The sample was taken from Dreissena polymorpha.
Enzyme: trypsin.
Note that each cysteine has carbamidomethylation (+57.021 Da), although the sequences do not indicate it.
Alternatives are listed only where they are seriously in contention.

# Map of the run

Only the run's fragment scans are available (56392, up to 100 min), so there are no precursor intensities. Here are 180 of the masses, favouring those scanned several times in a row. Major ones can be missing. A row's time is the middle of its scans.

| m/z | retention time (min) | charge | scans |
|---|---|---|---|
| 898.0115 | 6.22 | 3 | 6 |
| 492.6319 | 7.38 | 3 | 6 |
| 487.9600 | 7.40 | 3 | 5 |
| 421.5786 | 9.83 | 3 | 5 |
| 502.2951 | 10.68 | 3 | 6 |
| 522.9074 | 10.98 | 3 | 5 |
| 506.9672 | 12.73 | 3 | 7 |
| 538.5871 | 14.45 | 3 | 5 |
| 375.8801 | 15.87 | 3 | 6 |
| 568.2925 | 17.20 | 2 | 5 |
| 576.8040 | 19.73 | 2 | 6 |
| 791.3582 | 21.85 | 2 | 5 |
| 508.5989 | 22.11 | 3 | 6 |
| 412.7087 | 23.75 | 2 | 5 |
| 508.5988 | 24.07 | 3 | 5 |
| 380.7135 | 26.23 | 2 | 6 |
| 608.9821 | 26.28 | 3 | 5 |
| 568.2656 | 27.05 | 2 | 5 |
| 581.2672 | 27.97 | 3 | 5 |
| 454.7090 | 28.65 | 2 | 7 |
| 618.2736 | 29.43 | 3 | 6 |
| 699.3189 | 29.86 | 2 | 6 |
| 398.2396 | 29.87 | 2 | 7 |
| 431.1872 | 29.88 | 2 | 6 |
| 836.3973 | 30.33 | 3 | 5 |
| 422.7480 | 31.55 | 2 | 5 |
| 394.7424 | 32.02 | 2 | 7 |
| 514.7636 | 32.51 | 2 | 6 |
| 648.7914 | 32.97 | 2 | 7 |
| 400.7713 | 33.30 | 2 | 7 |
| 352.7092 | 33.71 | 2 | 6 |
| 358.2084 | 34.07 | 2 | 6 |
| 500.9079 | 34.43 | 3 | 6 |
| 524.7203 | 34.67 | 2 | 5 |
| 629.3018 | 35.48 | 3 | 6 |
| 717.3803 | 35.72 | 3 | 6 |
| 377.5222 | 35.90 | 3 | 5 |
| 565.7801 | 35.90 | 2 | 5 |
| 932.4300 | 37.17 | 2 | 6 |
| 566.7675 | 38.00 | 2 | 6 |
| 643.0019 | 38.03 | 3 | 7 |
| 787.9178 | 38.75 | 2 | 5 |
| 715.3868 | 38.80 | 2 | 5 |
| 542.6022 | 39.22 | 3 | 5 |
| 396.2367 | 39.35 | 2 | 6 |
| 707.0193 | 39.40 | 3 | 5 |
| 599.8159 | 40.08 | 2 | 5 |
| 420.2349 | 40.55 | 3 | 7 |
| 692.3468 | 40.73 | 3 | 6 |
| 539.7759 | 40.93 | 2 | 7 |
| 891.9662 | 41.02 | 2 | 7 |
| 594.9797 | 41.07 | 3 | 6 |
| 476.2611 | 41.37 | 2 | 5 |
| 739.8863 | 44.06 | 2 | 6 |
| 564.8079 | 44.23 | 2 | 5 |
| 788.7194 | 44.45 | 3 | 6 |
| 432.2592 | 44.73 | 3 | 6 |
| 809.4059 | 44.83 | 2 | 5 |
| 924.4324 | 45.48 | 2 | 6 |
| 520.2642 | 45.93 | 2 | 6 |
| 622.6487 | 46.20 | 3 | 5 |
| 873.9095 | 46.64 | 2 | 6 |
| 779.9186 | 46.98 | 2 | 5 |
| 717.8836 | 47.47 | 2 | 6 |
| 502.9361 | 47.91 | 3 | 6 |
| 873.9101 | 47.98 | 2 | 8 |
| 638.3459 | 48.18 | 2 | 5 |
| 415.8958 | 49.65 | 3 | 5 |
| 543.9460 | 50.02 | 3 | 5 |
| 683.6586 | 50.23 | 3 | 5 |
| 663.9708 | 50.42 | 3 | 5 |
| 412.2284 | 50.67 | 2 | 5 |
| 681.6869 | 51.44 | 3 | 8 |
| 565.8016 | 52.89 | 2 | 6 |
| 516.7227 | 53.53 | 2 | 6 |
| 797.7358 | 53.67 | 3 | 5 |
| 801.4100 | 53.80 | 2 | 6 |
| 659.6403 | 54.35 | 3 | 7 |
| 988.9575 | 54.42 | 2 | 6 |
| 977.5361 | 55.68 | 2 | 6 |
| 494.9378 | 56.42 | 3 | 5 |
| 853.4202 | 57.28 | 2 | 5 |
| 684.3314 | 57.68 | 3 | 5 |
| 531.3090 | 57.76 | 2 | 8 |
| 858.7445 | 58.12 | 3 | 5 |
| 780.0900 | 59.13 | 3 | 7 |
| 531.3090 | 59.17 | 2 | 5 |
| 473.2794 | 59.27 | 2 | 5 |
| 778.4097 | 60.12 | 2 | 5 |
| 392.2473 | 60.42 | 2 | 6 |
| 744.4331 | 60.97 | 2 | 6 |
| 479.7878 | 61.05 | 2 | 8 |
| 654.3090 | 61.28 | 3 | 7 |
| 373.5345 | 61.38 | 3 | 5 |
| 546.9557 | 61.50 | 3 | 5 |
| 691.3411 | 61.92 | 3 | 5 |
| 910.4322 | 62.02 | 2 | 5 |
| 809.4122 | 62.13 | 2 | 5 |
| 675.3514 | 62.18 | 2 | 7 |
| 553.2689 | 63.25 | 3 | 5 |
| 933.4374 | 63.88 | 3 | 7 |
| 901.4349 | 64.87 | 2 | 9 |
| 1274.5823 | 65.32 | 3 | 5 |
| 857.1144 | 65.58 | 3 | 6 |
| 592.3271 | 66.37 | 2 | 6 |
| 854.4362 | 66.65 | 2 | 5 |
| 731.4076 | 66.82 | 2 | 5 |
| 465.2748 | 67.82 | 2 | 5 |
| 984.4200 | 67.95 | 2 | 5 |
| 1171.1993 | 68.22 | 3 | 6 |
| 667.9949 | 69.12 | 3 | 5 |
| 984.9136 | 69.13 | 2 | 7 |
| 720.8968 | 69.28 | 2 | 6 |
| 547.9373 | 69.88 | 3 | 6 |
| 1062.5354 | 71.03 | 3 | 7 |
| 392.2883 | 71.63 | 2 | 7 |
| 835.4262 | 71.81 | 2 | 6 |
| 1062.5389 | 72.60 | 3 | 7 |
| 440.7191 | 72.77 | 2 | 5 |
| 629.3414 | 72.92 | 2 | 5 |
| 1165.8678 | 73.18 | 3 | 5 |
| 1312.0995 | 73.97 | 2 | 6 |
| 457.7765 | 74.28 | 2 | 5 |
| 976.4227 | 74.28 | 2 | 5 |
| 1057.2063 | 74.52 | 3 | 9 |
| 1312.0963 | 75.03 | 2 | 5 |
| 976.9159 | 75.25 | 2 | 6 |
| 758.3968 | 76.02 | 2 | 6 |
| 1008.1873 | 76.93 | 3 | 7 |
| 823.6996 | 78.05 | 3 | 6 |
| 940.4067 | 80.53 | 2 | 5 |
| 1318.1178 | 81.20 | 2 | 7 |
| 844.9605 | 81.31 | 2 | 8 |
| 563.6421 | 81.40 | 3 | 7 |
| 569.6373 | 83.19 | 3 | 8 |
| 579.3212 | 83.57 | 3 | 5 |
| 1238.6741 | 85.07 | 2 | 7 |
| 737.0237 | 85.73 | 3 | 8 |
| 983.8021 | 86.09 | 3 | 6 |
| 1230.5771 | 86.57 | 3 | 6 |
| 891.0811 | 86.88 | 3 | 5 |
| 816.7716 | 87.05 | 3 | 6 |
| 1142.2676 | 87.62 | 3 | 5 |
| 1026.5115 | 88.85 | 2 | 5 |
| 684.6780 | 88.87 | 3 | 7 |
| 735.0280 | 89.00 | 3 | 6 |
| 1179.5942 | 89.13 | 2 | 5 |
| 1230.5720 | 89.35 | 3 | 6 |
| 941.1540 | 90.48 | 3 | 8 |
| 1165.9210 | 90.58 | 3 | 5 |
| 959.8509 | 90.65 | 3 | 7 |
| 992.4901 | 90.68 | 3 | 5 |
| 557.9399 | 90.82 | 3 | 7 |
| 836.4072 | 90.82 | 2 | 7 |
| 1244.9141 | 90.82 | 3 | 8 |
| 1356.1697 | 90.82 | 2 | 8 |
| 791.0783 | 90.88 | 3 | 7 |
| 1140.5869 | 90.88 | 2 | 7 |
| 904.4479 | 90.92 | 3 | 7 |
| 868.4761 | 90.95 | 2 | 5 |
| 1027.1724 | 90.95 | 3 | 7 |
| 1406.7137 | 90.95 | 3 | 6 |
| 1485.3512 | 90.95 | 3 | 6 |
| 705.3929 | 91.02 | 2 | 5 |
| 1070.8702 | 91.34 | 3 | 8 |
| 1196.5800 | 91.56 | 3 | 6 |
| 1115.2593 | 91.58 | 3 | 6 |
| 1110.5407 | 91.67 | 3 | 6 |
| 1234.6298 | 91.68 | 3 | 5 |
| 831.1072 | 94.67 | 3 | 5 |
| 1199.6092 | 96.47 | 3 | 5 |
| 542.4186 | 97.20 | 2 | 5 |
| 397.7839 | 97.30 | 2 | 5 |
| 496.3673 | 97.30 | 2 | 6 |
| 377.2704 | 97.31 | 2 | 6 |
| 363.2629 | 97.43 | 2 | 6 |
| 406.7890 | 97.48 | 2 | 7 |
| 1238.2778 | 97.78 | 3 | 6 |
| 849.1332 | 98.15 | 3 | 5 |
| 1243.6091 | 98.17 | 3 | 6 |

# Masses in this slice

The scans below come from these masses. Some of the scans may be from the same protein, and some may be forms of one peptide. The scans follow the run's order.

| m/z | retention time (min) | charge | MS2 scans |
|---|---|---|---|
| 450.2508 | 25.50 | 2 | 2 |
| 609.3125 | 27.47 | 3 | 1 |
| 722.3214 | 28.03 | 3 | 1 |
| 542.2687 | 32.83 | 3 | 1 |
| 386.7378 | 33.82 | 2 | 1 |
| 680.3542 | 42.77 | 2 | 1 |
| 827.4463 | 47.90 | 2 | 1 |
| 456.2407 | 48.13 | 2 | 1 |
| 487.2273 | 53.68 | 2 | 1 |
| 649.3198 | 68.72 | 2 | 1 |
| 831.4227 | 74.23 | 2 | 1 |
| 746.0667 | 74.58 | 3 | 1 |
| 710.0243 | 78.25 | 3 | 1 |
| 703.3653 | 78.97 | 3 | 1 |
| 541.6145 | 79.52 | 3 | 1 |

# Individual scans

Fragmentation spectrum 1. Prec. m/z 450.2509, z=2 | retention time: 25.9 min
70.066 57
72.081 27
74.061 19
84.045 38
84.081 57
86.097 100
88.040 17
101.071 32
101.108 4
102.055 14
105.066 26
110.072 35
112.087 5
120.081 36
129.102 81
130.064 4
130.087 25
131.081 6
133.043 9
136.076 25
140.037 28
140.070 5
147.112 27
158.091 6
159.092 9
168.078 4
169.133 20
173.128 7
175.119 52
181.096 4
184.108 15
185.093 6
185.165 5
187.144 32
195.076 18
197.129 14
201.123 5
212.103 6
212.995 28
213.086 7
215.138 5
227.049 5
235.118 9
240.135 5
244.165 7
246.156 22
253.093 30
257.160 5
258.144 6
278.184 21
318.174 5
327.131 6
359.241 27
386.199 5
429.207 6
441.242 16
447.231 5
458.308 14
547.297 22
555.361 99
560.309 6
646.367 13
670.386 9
Peptide candidates:
* QTDPVIAR (confident, 99%)
Source protein: CNH domain-containing protein (DPMN_102057, A0A9D4LKJ9)
Fragment ions: [(70.066, "P immonium"), (72.081, "V immonium"), (74.061, "T immonium"), (84.045, "Q-NH3 immonium"), (86.097, "L/I immonium"), (88.040, "D immonium"), (101.071, "a1+"), (112.087, "R-NH3 immonium"), (158.091, "y1-NH3+"), (175.119, "y1+"), (212.103, "b2-H2O+"), (213.086, "b2-NH3+"), (246.156, "y2+"), (278.184, "y5++"), (327.131, "b3-H2O+"), (359.241, "y3+"), (441.242, "precursor-H2O++"), (458.308, "y4+"), (555.361, "y5+"), (670.386, "y6+")]

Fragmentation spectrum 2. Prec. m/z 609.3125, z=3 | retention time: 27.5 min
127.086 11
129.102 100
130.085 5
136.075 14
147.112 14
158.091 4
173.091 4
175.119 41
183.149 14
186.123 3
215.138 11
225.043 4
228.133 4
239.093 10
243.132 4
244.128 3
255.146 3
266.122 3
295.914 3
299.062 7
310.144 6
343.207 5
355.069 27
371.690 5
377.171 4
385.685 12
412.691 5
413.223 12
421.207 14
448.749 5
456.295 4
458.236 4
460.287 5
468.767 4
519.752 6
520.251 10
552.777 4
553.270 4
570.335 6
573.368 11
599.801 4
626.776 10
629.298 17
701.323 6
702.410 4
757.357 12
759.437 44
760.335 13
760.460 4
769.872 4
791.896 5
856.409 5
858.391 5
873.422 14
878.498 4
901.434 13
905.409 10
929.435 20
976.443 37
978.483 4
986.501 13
Peptide candidates:
* LENERDTAHGELITAR picked at isotope +1 (confident, 99%)
Source protein: CAP-Gly domain-containing protein (DPMN_007146, A0A9D4MVN1)
Fragment ions: [(158.091, "y1-NH3+"), (175.119, "y1+"), (215.138, "a2+"), (243.132, "b2+"), (266.122, "internal AHG"), (448.749, "y8++"), (460.287, "y4+"), (573.368, "y5+"), (626.776, "b11++"), (702.410, "y6+"), (757.357, "b6+"), (759.437, "y7+"), (791.896, "y14++"), (856.409, "y15++"), (858.391, "b7+"), (878.498, "y8-H2O+"), (901.434, "a8+"), (929.435, "b8+")]

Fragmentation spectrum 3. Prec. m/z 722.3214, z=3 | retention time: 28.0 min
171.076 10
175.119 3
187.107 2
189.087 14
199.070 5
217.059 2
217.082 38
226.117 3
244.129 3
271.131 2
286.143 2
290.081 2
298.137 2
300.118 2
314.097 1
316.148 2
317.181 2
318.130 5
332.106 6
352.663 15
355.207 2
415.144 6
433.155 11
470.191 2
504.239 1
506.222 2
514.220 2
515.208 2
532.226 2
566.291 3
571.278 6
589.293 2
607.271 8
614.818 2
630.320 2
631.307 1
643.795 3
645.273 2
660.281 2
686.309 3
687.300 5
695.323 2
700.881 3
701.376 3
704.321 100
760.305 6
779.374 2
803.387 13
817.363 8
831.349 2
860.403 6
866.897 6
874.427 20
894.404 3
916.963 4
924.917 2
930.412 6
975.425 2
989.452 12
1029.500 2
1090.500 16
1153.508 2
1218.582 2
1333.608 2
Peptide candidates:
* TDTDVGNEDKTDAVPTRSED (confident, 99%)
Source protein: CUB domain-containing protein (DPMN_118150, A0A9D4GML3)
Fragment ions: [(189.087, "a2+"), (199.070, "b2-H2O+"), (217.082, "b2+"), (244.129, "internal DK"), (298.137, "internal TDV-H2O"), (300.118, "b3-H2O+"), (316.148, "internal TDV"), (318.130, "b3+"), (332.106, "y3-H2O+"), (352.663, "y6++"), (355.207, "internal PTR"), (415.144, "b4-H2O+"), (433.155, "b4+"), (506.222, "y4+"), (514.220, "b5-H2O+"), (532.226, "b5+"), (607.271, "y5+"), (686.309, "y6-H2O+"), (687.300, "y6-NH3+"), (704.321, "y6+"), (803.387, "y7+"), (817.363, "y15++"), (866.897, "y16++"), (874.427, "y8+"), (989.452, "y9+"), (1090.500, "y10+"), (1218.582, "y11+"), (1333.608, "y12+")]

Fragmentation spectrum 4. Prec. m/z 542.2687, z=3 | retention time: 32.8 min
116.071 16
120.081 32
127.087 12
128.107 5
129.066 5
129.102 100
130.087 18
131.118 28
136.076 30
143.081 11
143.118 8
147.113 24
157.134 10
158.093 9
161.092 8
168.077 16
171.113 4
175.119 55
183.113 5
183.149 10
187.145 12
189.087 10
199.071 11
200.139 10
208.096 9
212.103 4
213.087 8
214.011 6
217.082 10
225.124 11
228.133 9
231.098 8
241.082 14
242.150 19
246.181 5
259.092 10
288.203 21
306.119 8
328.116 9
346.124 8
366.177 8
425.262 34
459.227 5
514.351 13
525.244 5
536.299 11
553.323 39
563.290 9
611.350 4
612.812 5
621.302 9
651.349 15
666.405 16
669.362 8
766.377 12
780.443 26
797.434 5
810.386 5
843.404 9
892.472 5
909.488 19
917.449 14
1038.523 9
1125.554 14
Peptide candidates:
* LQEESEENIQHLR (confident, 99%)
Source protein: CAP-Gly domain-containing protein (DPMN_007146, A0A9D4MVN1)
Fragment ions: [(158.093, "y1-NH3+"), (175.119, "y1+"), (225.124, "b2-NH3+"), (242.150, "b2+"), (288.203, "y2+"), (328.116, "internal EES-H2O"), (346.124, "internal EES"), (425.262, "y3+"), (536.299, "y4-NH3+"), (553.323, "y4+"), (563.290, "y9++"), (666.405, "y5+"), (780.443, "y6+"), (892.472, "y7-NH3+"), (909.488, "y7+"), (1038.523, "y8+"), (1125.554, "y9+")]

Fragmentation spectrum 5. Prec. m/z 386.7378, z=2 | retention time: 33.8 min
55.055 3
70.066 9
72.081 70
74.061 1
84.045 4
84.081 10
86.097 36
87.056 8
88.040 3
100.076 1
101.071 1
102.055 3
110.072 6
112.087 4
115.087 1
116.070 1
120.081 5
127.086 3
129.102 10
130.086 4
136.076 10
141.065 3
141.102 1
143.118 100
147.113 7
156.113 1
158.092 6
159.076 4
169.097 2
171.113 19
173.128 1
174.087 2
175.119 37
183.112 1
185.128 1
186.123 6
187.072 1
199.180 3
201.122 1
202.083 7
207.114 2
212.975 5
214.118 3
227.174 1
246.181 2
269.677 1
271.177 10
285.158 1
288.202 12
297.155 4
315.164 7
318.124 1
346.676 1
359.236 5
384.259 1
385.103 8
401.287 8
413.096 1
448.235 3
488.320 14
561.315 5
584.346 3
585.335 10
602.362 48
Peptide candidates:
* AVNSILR (confident, 98%)
Source protein: Eukaryotic translation initiation factor 2 subunit 1 (DPMN_091790, A0A9D4R116)
Fragment ions: [(72.081, "V immonium"), (86.097, "L/I immonium"), (87.056, "N immonium"), (112.087, "R-NH3 immonium"), (143.118, "a2+"), (158.092, "y1-NH3+"), (171.113, "b2+"), (173.128, "internal SI-CO"), (174.087, "internal NS-CO"), (175.119, "y1+"), (183.112, "internal SI-H2O"), (186.123, "internal VN-CO"), (199.180, "internal IL-CO"), (201.122, "internal SI"), (202.083, "internal NS"), (214.118, "internal VN"), (227.174, "internal IL"), (271.177, "y2-NH3+"), (285.158, "b3+"), (288.202, "y2+"), (297.155, "internal NSI-H2O"), (315.164, "internal NSI"), (384.259, "y3-NH3+"), (401.287, "y3+"), (488.320, "y4+"), (584.346, "y5-H2O+"), (585.335, "y5-NH3+"), (602.362, "y5+")]

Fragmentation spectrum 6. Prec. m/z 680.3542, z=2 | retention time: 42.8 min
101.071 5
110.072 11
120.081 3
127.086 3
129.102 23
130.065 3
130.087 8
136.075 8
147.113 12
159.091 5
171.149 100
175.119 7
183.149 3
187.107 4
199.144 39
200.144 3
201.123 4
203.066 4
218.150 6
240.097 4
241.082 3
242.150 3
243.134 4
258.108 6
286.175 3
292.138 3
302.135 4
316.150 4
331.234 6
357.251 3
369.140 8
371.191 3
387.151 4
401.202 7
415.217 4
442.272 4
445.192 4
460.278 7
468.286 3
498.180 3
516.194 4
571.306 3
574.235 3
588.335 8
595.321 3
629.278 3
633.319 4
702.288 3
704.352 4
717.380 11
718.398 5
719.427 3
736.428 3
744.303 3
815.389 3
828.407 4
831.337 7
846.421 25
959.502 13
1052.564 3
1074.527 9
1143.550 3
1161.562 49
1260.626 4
Peptide candidates:
* VVSDIEEQELAK (confident, 99%)
Source protein: Eukaryotic translation initiation factor 2 subunit 1 (DPMN_091790, A0A9D4R116)
Fragment ions: [(101.071, "Q immonium"), (129.102, "y1-H2O+"), (130.087, "y1-NH3+"), (147.113, "y1+"), (171.149, "a2+"), (187.107, "internal VS"), (199.144, "b2+"), (201.123, "y2-NH3+"), (203.066, "internal SD"), (218.150, "y2+"), (240.097, "internal EQ-H2O"), (243.134, "internal IE"), (258.108, "internal EQ"), (286.175, "b3+"), (302.135, "internal VSD"), (316.150, "internal SDI"), (331.234, "y3+"), (369.140, "internal EEQ-H2O"), (371.191, "internal QEL"), (387.151, "internal EEQ"), (401.202, "b4+"), (415.217, "internal VSDI"), (445.192, "internal SDIE"), (460.278, "y4+"), (516.194, "internal EEQE"), (571.306, "y5-NH3+"), (588.335, "y5+"), (717.380, "y6+"), (828.407, "y7-H2O+"), (846.421, "y7+"), (959.502, "y8+"), (1074.527, "y9+"), (1143.550, "y10-H2O+"), (1161.562, "y10+"), (1260.626, "y11+")]

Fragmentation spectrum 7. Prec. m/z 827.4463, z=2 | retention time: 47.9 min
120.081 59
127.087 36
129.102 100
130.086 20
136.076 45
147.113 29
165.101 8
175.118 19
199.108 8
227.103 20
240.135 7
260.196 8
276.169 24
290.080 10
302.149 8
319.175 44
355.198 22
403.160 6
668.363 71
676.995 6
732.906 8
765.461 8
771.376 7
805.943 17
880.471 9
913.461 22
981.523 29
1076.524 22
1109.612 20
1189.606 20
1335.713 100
Peptide candidates: none found

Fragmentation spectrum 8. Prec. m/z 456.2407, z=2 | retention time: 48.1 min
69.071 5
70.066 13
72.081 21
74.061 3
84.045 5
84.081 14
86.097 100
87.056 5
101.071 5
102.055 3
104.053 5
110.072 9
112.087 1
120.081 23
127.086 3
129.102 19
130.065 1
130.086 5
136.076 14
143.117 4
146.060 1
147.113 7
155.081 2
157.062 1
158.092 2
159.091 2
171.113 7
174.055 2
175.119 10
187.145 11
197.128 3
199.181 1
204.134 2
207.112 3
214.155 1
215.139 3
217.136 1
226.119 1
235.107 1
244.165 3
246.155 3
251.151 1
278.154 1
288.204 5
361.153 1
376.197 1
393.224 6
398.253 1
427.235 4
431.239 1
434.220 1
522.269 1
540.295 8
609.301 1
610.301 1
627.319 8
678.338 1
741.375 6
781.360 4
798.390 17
Peptide candidates:
* IGNSFFAR (confident, 99%)
Source protein: CNH domain-containing protein (DPMN_102057, A0A9D4LKJ9)
Fragment ions: [(86.097, "L/I immonium"), (87.056, "N immonium"), (112.087, "R-NH3 immonium"), (120.081, "F immonium"), (143.117, "a2+"), (158.092, "y1-NH3+"), (171.113, "b2+"), (175.119, "y1+"), (207.112, "internal SF-CO"), (235.107, "internal SF"), (246.155, "y2+"), (376.197, "y3-NH3+"), (393.224, "y3+"), (540.295, "y4+"), (610.301, "y5-NH3+"), (627.319, "y5+"), (741.375, "y6+"), (781.360, "y7-NH3+"), (798.390, "y7+")]

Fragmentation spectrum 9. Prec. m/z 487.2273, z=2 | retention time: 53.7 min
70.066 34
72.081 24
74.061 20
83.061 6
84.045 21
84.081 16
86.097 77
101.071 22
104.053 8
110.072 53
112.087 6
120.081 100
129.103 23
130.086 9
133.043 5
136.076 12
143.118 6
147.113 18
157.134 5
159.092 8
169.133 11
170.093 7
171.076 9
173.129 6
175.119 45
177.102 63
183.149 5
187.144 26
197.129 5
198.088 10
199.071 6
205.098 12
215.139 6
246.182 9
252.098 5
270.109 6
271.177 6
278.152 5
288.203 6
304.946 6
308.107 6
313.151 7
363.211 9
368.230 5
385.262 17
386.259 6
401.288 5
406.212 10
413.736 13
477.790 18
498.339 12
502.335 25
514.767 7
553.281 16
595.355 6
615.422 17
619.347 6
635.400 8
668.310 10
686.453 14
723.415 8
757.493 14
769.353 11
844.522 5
Peptide candidates:
* GFTDFCVK (confident, 99%)
Source protein: Uncharacterized protein (DPMN_087999, A0A9D4QW14)
Fragment ions: [(72.081, "V immonium"), (74.061, "T immonium"), (84.081, "K-NH3 immonium"), (120.081, "F immonium"), (129.103, "y1-H2O+"), (130.086, "y1-NH3+"), (133.043, "C(cam) immonium"), (147.113, "y1+"), (177.102, "a2+"), (205.098, "b2+"), (246.182, "y2+"), (278.152, "a3+"), (406.212, "y3+"), (553.281, "y4+"), (668.310, "y5+"), (769.353, "y6+")]
Another precursor seems to contribute: QSAALTLLR, 2+, precursor 486.80. Ions: y1+ 175.119, y2+ 288.203, y3+ 401.288, y4+ 502.335, y5+ 615.422, y6+ 686.453, y7+ 757.493, y8+ 844.522

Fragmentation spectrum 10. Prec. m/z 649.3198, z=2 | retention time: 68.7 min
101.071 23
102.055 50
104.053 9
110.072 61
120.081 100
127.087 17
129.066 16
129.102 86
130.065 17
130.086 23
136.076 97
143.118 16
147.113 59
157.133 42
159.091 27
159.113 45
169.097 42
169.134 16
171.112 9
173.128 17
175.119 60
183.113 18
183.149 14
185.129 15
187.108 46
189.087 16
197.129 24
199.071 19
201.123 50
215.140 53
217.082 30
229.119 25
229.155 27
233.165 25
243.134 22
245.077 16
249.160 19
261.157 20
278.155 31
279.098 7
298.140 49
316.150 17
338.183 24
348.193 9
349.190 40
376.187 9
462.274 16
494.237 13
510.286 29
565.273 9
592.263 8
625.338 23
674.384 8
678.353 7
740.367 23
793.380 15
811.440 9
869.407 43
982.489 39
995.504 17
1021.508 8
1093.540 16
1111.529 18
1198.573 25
Peptide candidates:
* VSELEDYLAMK (confident, 99%)
Source protein: CAP-Gly domain-containing protein (DPMN_007146, A0A9D4MVN1)
Fragment ions: [(102.055, "E immonium"), (104.053, "M immonium"), (129.102, "y1-H2O+"), (130.086, "y1-NH3+"), (136.076, "Y immonium"), (147.113, "y1+"), (159.113, "a2+"), (169.097, "b2-H2O+"), (187.108, "b2+"), (278.155, "y2+"), (298.140, "b3-H2O+"), (316.150, "b3+"), (348.193, "internal YLA"), (349.190, "y3+"), (462.274, "y4+"), (625.338, "y5+"), (740.367, "y6+"), (869.407, "y7+"), (982.489, "y8+"), (1111.529, "y9+"), (1198.573, "y10+")]

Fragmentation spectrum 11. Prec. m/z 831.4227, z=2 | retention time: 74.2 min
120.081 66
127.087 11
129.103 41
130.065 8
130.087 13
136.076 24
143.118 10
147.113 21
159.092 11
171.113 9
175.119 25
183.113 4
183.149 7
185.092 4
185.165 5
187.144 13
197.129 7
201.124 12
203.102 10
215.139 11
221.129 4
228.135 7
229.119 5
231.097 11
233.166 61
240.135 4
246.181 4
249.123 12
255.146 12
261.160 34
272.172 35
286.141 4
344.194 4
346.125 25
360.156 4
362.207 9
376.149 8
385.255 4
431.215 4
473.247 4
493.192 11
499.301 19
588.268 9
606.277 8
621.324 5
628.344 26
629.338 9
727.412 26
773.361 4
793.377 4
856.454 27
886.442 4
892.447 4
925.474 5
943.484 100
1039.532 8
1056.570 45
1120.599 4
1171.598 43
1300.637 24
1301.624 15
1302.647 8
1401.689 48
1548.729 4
Peptide candidates:
* IFTEDLSEVENLPR (confident, 99%)
Source protein: CNH domain-containing protein (DPMN_102057, A0A9D4LKJ9)
Fragment ions: [(120.081, "F immonium"), (175.119, "y1+"), (183.113, "internal LS-H2O"), (201.124, "internal LS"), (203.102, "internal TE-CO"), (221.129, "internal FT-CO"), (228.135, "internal NL"), (229.119, "internal DL"), (231.097, "internal TE"), (233.166, "a2+"), (249.123, "internal FT"), (255.146, "y2-NH3+"), (261.160, "b2+"), (272.172, "y2+"), (344.194, "b3-H2O+"), (346.125, "internal TED"), (362.207, "b3+"), (385.255, "y3+"), (493.192, "internal FTED"), (499.301, "y4+"), (588.268, "b5-H2O+"), (606.277, "b5+"), (628.344, "y5+"), (727.412, "y6+"), (856.454, "y7+"), (925.474, "y8-H2O+"), (943.484, "y8+"), (1056.570, "y9+"), (1171.598, "y10+"), (1300.637, "y11+"), (1401.689, "y12+")]

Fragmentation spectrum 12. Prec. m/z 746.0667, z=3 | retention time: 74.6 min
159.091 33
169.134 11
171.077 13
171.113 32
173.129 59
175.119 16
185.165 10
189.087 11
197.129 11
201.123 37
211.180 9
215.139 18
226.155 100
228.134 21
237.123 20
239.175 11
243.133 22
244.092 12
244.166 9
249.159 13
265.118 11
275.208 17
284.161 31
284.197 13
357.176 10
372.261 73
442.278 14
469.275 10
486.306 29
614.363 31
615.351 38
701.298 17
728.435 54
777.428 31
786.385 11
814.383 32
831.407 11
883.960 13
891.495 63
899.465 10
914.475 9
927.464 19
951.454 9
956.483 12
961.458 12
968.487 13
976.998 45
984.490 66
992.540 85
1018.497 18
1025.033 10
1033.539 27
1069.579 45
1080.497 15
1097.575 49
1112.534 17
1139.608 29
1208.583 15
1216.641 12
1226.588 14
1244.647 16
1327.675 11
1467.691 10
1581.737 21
Peptide candidates:
* GIIWDRENLFTYLENPKK (confident, 99%)
Source protein: Cytochrome c domain-containing protein (DPMN_149556, A0A9D4FHL8)
Fragment ions: [(159.091, "W immonium"), (171.113, "b2+"), (215.139, "internal LE-CO"), (226.155, "internal PK"), (228.134, "internal NL"), (237.123, "internal TY-CO"), (243.133, "internal LE"), (244.092, "internal EN"), (265.118, "internal TY"), (275.208, "y2+"), (284.197, "b3+"), (357.176, "internal ENL"), (372.261, "y3+"), (469.275, "y4-NH3+"), (486.306, "y4+"), (615.351, "y5+"), (728.435, "y6+"), (883.960, "y14++"), (891.495, "y7+"), (968.487, "y15-NH3++"), (976.998, "y15++"), (984.490, "b8+"), (992.540, "y8+"), (1025.033, "y16-NH3++"), (1033.539, "y16++"), (1069.579, "a9+"), (1097.575, "b9+"), (1139.608, "y9+"), (1216.641, "a10+"), (1244.647, "b10+"), (1327.675, "b11-H2O+")]

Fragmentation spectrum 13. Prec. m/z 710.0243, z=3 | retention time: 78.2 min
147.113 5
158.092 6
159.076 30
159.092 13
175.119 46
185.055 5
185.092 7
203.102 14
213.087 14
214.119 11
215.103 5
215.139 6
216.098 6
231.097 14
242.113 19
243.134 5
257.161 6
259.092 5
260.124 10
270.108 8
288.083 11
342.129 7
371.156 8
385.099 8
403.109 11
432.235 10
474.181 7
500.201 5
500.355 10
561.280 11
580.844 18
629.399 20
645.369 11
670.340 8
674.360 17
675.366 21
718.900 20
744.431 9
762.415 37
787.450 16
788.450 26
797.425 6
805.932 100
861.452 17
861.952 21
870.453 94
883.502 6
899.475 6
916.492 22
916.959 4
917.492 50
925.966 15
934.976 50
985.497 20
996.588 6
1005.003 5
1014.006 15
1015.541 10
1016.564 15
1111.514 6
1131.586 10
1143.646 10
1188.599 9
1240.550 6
Peptide candidates:
* TGTEESSFEFLRDELLVR (confident, 99%)
Source protein: Protein-serine/threonine kinase (DPMN_194204, A0A9D4BE63)
Fragment ions: [(158.092, "y1-NH3+"), (159.076, "b2+"), (175.119, "y1+"), (203.102, "internal TE-CO"), (213.087, "internal TE-H2O"), (215.139, "internal EL-CO"), (231.097, "internal TE"), (242.113, "b3-H2O+"), (243.134, "internal EL"), (257.161, "y2-NH3+"), (259.092, "internal EE"), (260.124, "b3+"), (371.156, "b4-H2O+"), (500.201, "b5-H2O+"), (500.355, "y4+"), (580.844, "y9++"), (629.399, "y5+"), (645.369, "y10++"), (718.900, "y11++"), (744.431, "y6+"), (762.415, "y12++"), (797.425, "y13-NH3++"), (805.932, "y13++"), (861.452, "y14-H2O++"), (861.952, "y14-H2O++ isotope"), (870.453, "y14++"), (883.502, "y7-NH3+"), (925.966, "y15-H2O++"), (934.976, "y15++"), (985.497, "y16++"), (996.588, "y8-NH3+"), (1005.003, "y17-H2O++"), (1014.006, "y17++"), (1143.646, "y9-NH3+")]

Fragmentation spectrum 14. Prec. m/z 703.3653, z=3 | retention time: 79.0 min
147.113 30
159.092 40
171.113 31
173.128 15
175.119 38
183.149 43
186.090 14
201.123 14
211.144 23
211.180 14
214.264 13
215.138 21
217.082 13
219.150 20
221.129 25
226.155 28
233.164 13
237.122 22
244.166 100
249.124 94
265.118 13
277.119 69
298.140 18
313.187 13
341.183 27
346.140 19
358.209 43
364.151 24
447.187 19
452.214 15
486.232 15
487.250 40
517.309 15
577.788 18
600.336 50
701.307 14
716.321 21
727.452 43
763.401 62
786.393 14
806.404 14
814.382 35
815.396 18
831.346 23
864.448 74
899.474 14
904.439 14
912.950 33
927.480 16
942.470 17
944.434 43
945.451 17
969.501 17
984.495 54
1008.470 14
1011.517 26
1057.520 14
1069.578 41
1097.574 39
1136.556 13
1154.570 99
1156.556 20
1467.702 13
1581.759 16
Relative to scan 12, the neutral mass is about 128.10 Da lighter. The peaks in common include scan 12's b2+, b8+ and b9+. Shifted by that mass: scan 12's y4+ to 358.209 (y3+ here), y5+ to 487.250 (y4+ here), y6+ to 600.336 (y5+ here), y7+ to 763.401 (y6+ here), y8+ to 864.448 (y7+ here).
Peptide candidates:
* GIIWDRENLFTYLENPK (confident, 99%)
Source protein: Cytochrome c domain-containing protein (DPMN_149556, A0A9D4FHL8)
Fragment ions: [(147.113, "y1+"), (159.092, "W immonium"), (171.113, "b2+"), (226.155, "y2-H2O+"), (244.166, "y2+"), (341.183, "y3-NH3+"), (358.209, "y3+"), (487.250, "y4+"), (600.336, "y5+"), (763.401, "y6+"), (864.448, "y7+"), (904.439, "y14-NH3++"), (912.950, "y14++"), (969.501, "y15++"), (984.495, "b8+"), (1011.517, "y8+"), (1069.578, "a9+"), (1097.574, "b9+")]
Another precursor seems to contribute: FEITFDTVPILDTEHSDK, 3+, precursor 703.01. Ions: b2+ 277.119, y4+ 486.232, y6+ 716.321, y7+ 831.346, y8+ 944.434, y9+ 1057.520, y10+ 1154.570

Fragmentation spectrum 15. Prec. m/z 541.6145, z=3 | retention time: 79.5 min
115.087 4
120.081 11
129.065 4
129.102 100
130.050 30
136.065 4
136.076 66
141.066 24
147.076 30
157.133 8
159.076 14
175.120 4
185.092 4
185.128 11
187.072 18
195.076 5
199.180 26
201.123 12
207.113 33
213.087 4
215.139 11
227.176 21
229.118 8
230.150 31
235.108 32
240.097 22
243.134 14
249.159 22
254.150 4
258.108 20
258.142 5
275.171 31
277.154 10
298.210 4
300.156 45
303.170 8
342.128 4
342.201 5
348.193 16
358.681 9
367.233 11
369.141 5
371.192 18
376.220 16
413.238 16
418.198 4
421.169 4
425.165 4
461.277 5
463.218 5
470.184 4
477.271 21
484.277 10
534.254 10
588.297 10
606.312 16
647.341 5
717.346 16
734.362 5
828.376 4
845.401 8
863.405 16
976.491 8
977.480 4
Peptide candidates:
* ADLIAYLEQETTKQ (confident, 99%)
Source protein: Cytochrome c domain-containing protein (DPMN_149556, A0A9D4FHL8)
Fragment ions: [(129.065, "y1-H2O+"), (130.050, "y1-NH3+"), (136.076, "Y immonium"), (147.076, "y1+"), (157.133, "internal IA-CO"), (159.076, "a2+"), (185.128, "internal IA"), (187.072, "b2+"), (199.180, "internal LI-CO"), (201.123, "internal DL-CO"), (207.113, "internal AY-CO"), (215.139, "internal LE-CO"), (227.176, "internal LI"), (229.118, "internal DL"), (230.150, "internal TK"), (235.108, "internal AY"), (240.097, "internal EQ-H2O"), (243.134, "internal LE"), (249.159, "internal YL-CO"), (258.108, "internal EQ"), (258.142, "y2-NH3+"), (275.171, "y2+"), (277.154, "internal YL"), (298.210, "internal LIA"), (300.156, "b3+"), (342.201, "internal DLI"), (348.193, "internal IAY"), (358.681, "y6-H2O++"), (371.192, "internal LEQ"), (376.220, "y3+"), (413.238, "b4+"), (461.277, "internal LIAY"), (477.271, "y4+"), (484.277, "b5+"), (534.254, "internal YLEQ"), (588.297, "y5-H2O+"), (606.312, "y5+"), (647.341, "b6+"), (717.346, "y6-NH3+"), (734.362, "y6+"), (845.401, "y7-H2O+"), (863.405, "y7+"), (976.491, "y8+")]

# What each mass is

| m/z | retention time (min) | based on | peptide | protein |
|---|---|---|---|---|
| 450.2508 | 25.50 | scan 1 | QTDPVIAR | CNH domain-containing protein (A0A9D4LKJ9) |
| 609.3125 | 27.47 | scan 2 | LENERDTAHGELITAR picked at isotope +1 | CAP-Gly domain-containing protein (A0A9D4MVN1) |
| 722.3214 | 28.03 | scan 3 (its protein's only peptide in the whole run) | TDTDVGNEDKTDAVPTRSED | CUB domain-containing protein (A0A9D4GML3) (rests on one peptide) |
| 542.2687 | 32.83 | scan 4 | LQEESEENIQHLR | CAP-Gly domain-containing protein (A0A9D4MVN1) |
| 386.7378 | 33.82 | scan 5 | AVNSILR | Eukaryotic translation initiation factor 2 subunit 1 (A0A9D4R116) |
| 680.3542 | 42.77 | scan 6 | VVSDIEEQELAK | Eukaryotic translation initiation factor 2 subunit 1 (A0A9D4R116) |
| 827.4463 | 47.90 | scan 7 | unlabelled | - |
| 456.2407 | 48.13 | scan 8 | IGNSFFAR | CNH domain-containing protein (A0A9D4LKJ9) |
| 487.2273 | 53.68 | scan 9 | GFTDFCVK | Uncharacterized protein (A0A9D4QW14) |
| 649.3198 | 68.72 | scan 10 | VSELEDYLAMK | CAP-Gly domain-containing protein (A0A9D4MVN1) |
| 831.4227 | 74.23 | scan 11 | IFTEDLSEVENLPR | CNH domain-containing protein (A0A9D4LKJ9) |
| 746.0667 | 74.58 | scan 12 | GIIWDRENLFTYLENPKK | Cytochrome c domain-containing protein (A0A9D4FHL8) |
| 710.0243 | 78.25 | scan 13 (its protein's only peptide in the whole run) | TGTEESSFEFLRDELLVR | Protein-serine/threonine kinase (A0A9D4BE63) (rests on one peptide) |
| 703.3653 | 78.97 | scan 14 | GIIWDRENLFTYLENPK | Cytochrome c domain-containing protein (A0A9D4FHL8) |
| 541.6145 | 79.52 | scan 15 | ADLIAYLEQETTKQ | Cytochrome c domain-containing protein (A0A9D4FHL8) |

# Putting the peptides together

- Scans 1, 8 and 11: 3 peptides of CNH domain-containing protein (DPMN_102057, A0A9D4LKJ9). These scans cover residues 16-23, 395-408 and 686-693 of its 715 residues.
- Scans 2, 4 and 10: 3 peptides of CAP-Gly domain-containing protein (DPMN_007146, A0A9D4MVN1). These scans cover residues 455-467, 610-620 and 874-889 of its 1564 residues.
- Scans 5 and 6: 2 peptides of Eukaryotic translation initiation factor 2 subunit 1 (DPMN_091790, A0A9D4R116). These scans cover residues 26-32 and 195-206 of its 248 residues.
- Scans 12, 14 and 15: 3 peptides of Cytochrome c domain-containing protein (DPMN_149556, A0A9D4FHL8). These scans cover residues 62-79 and 98-111 of its 111 residues.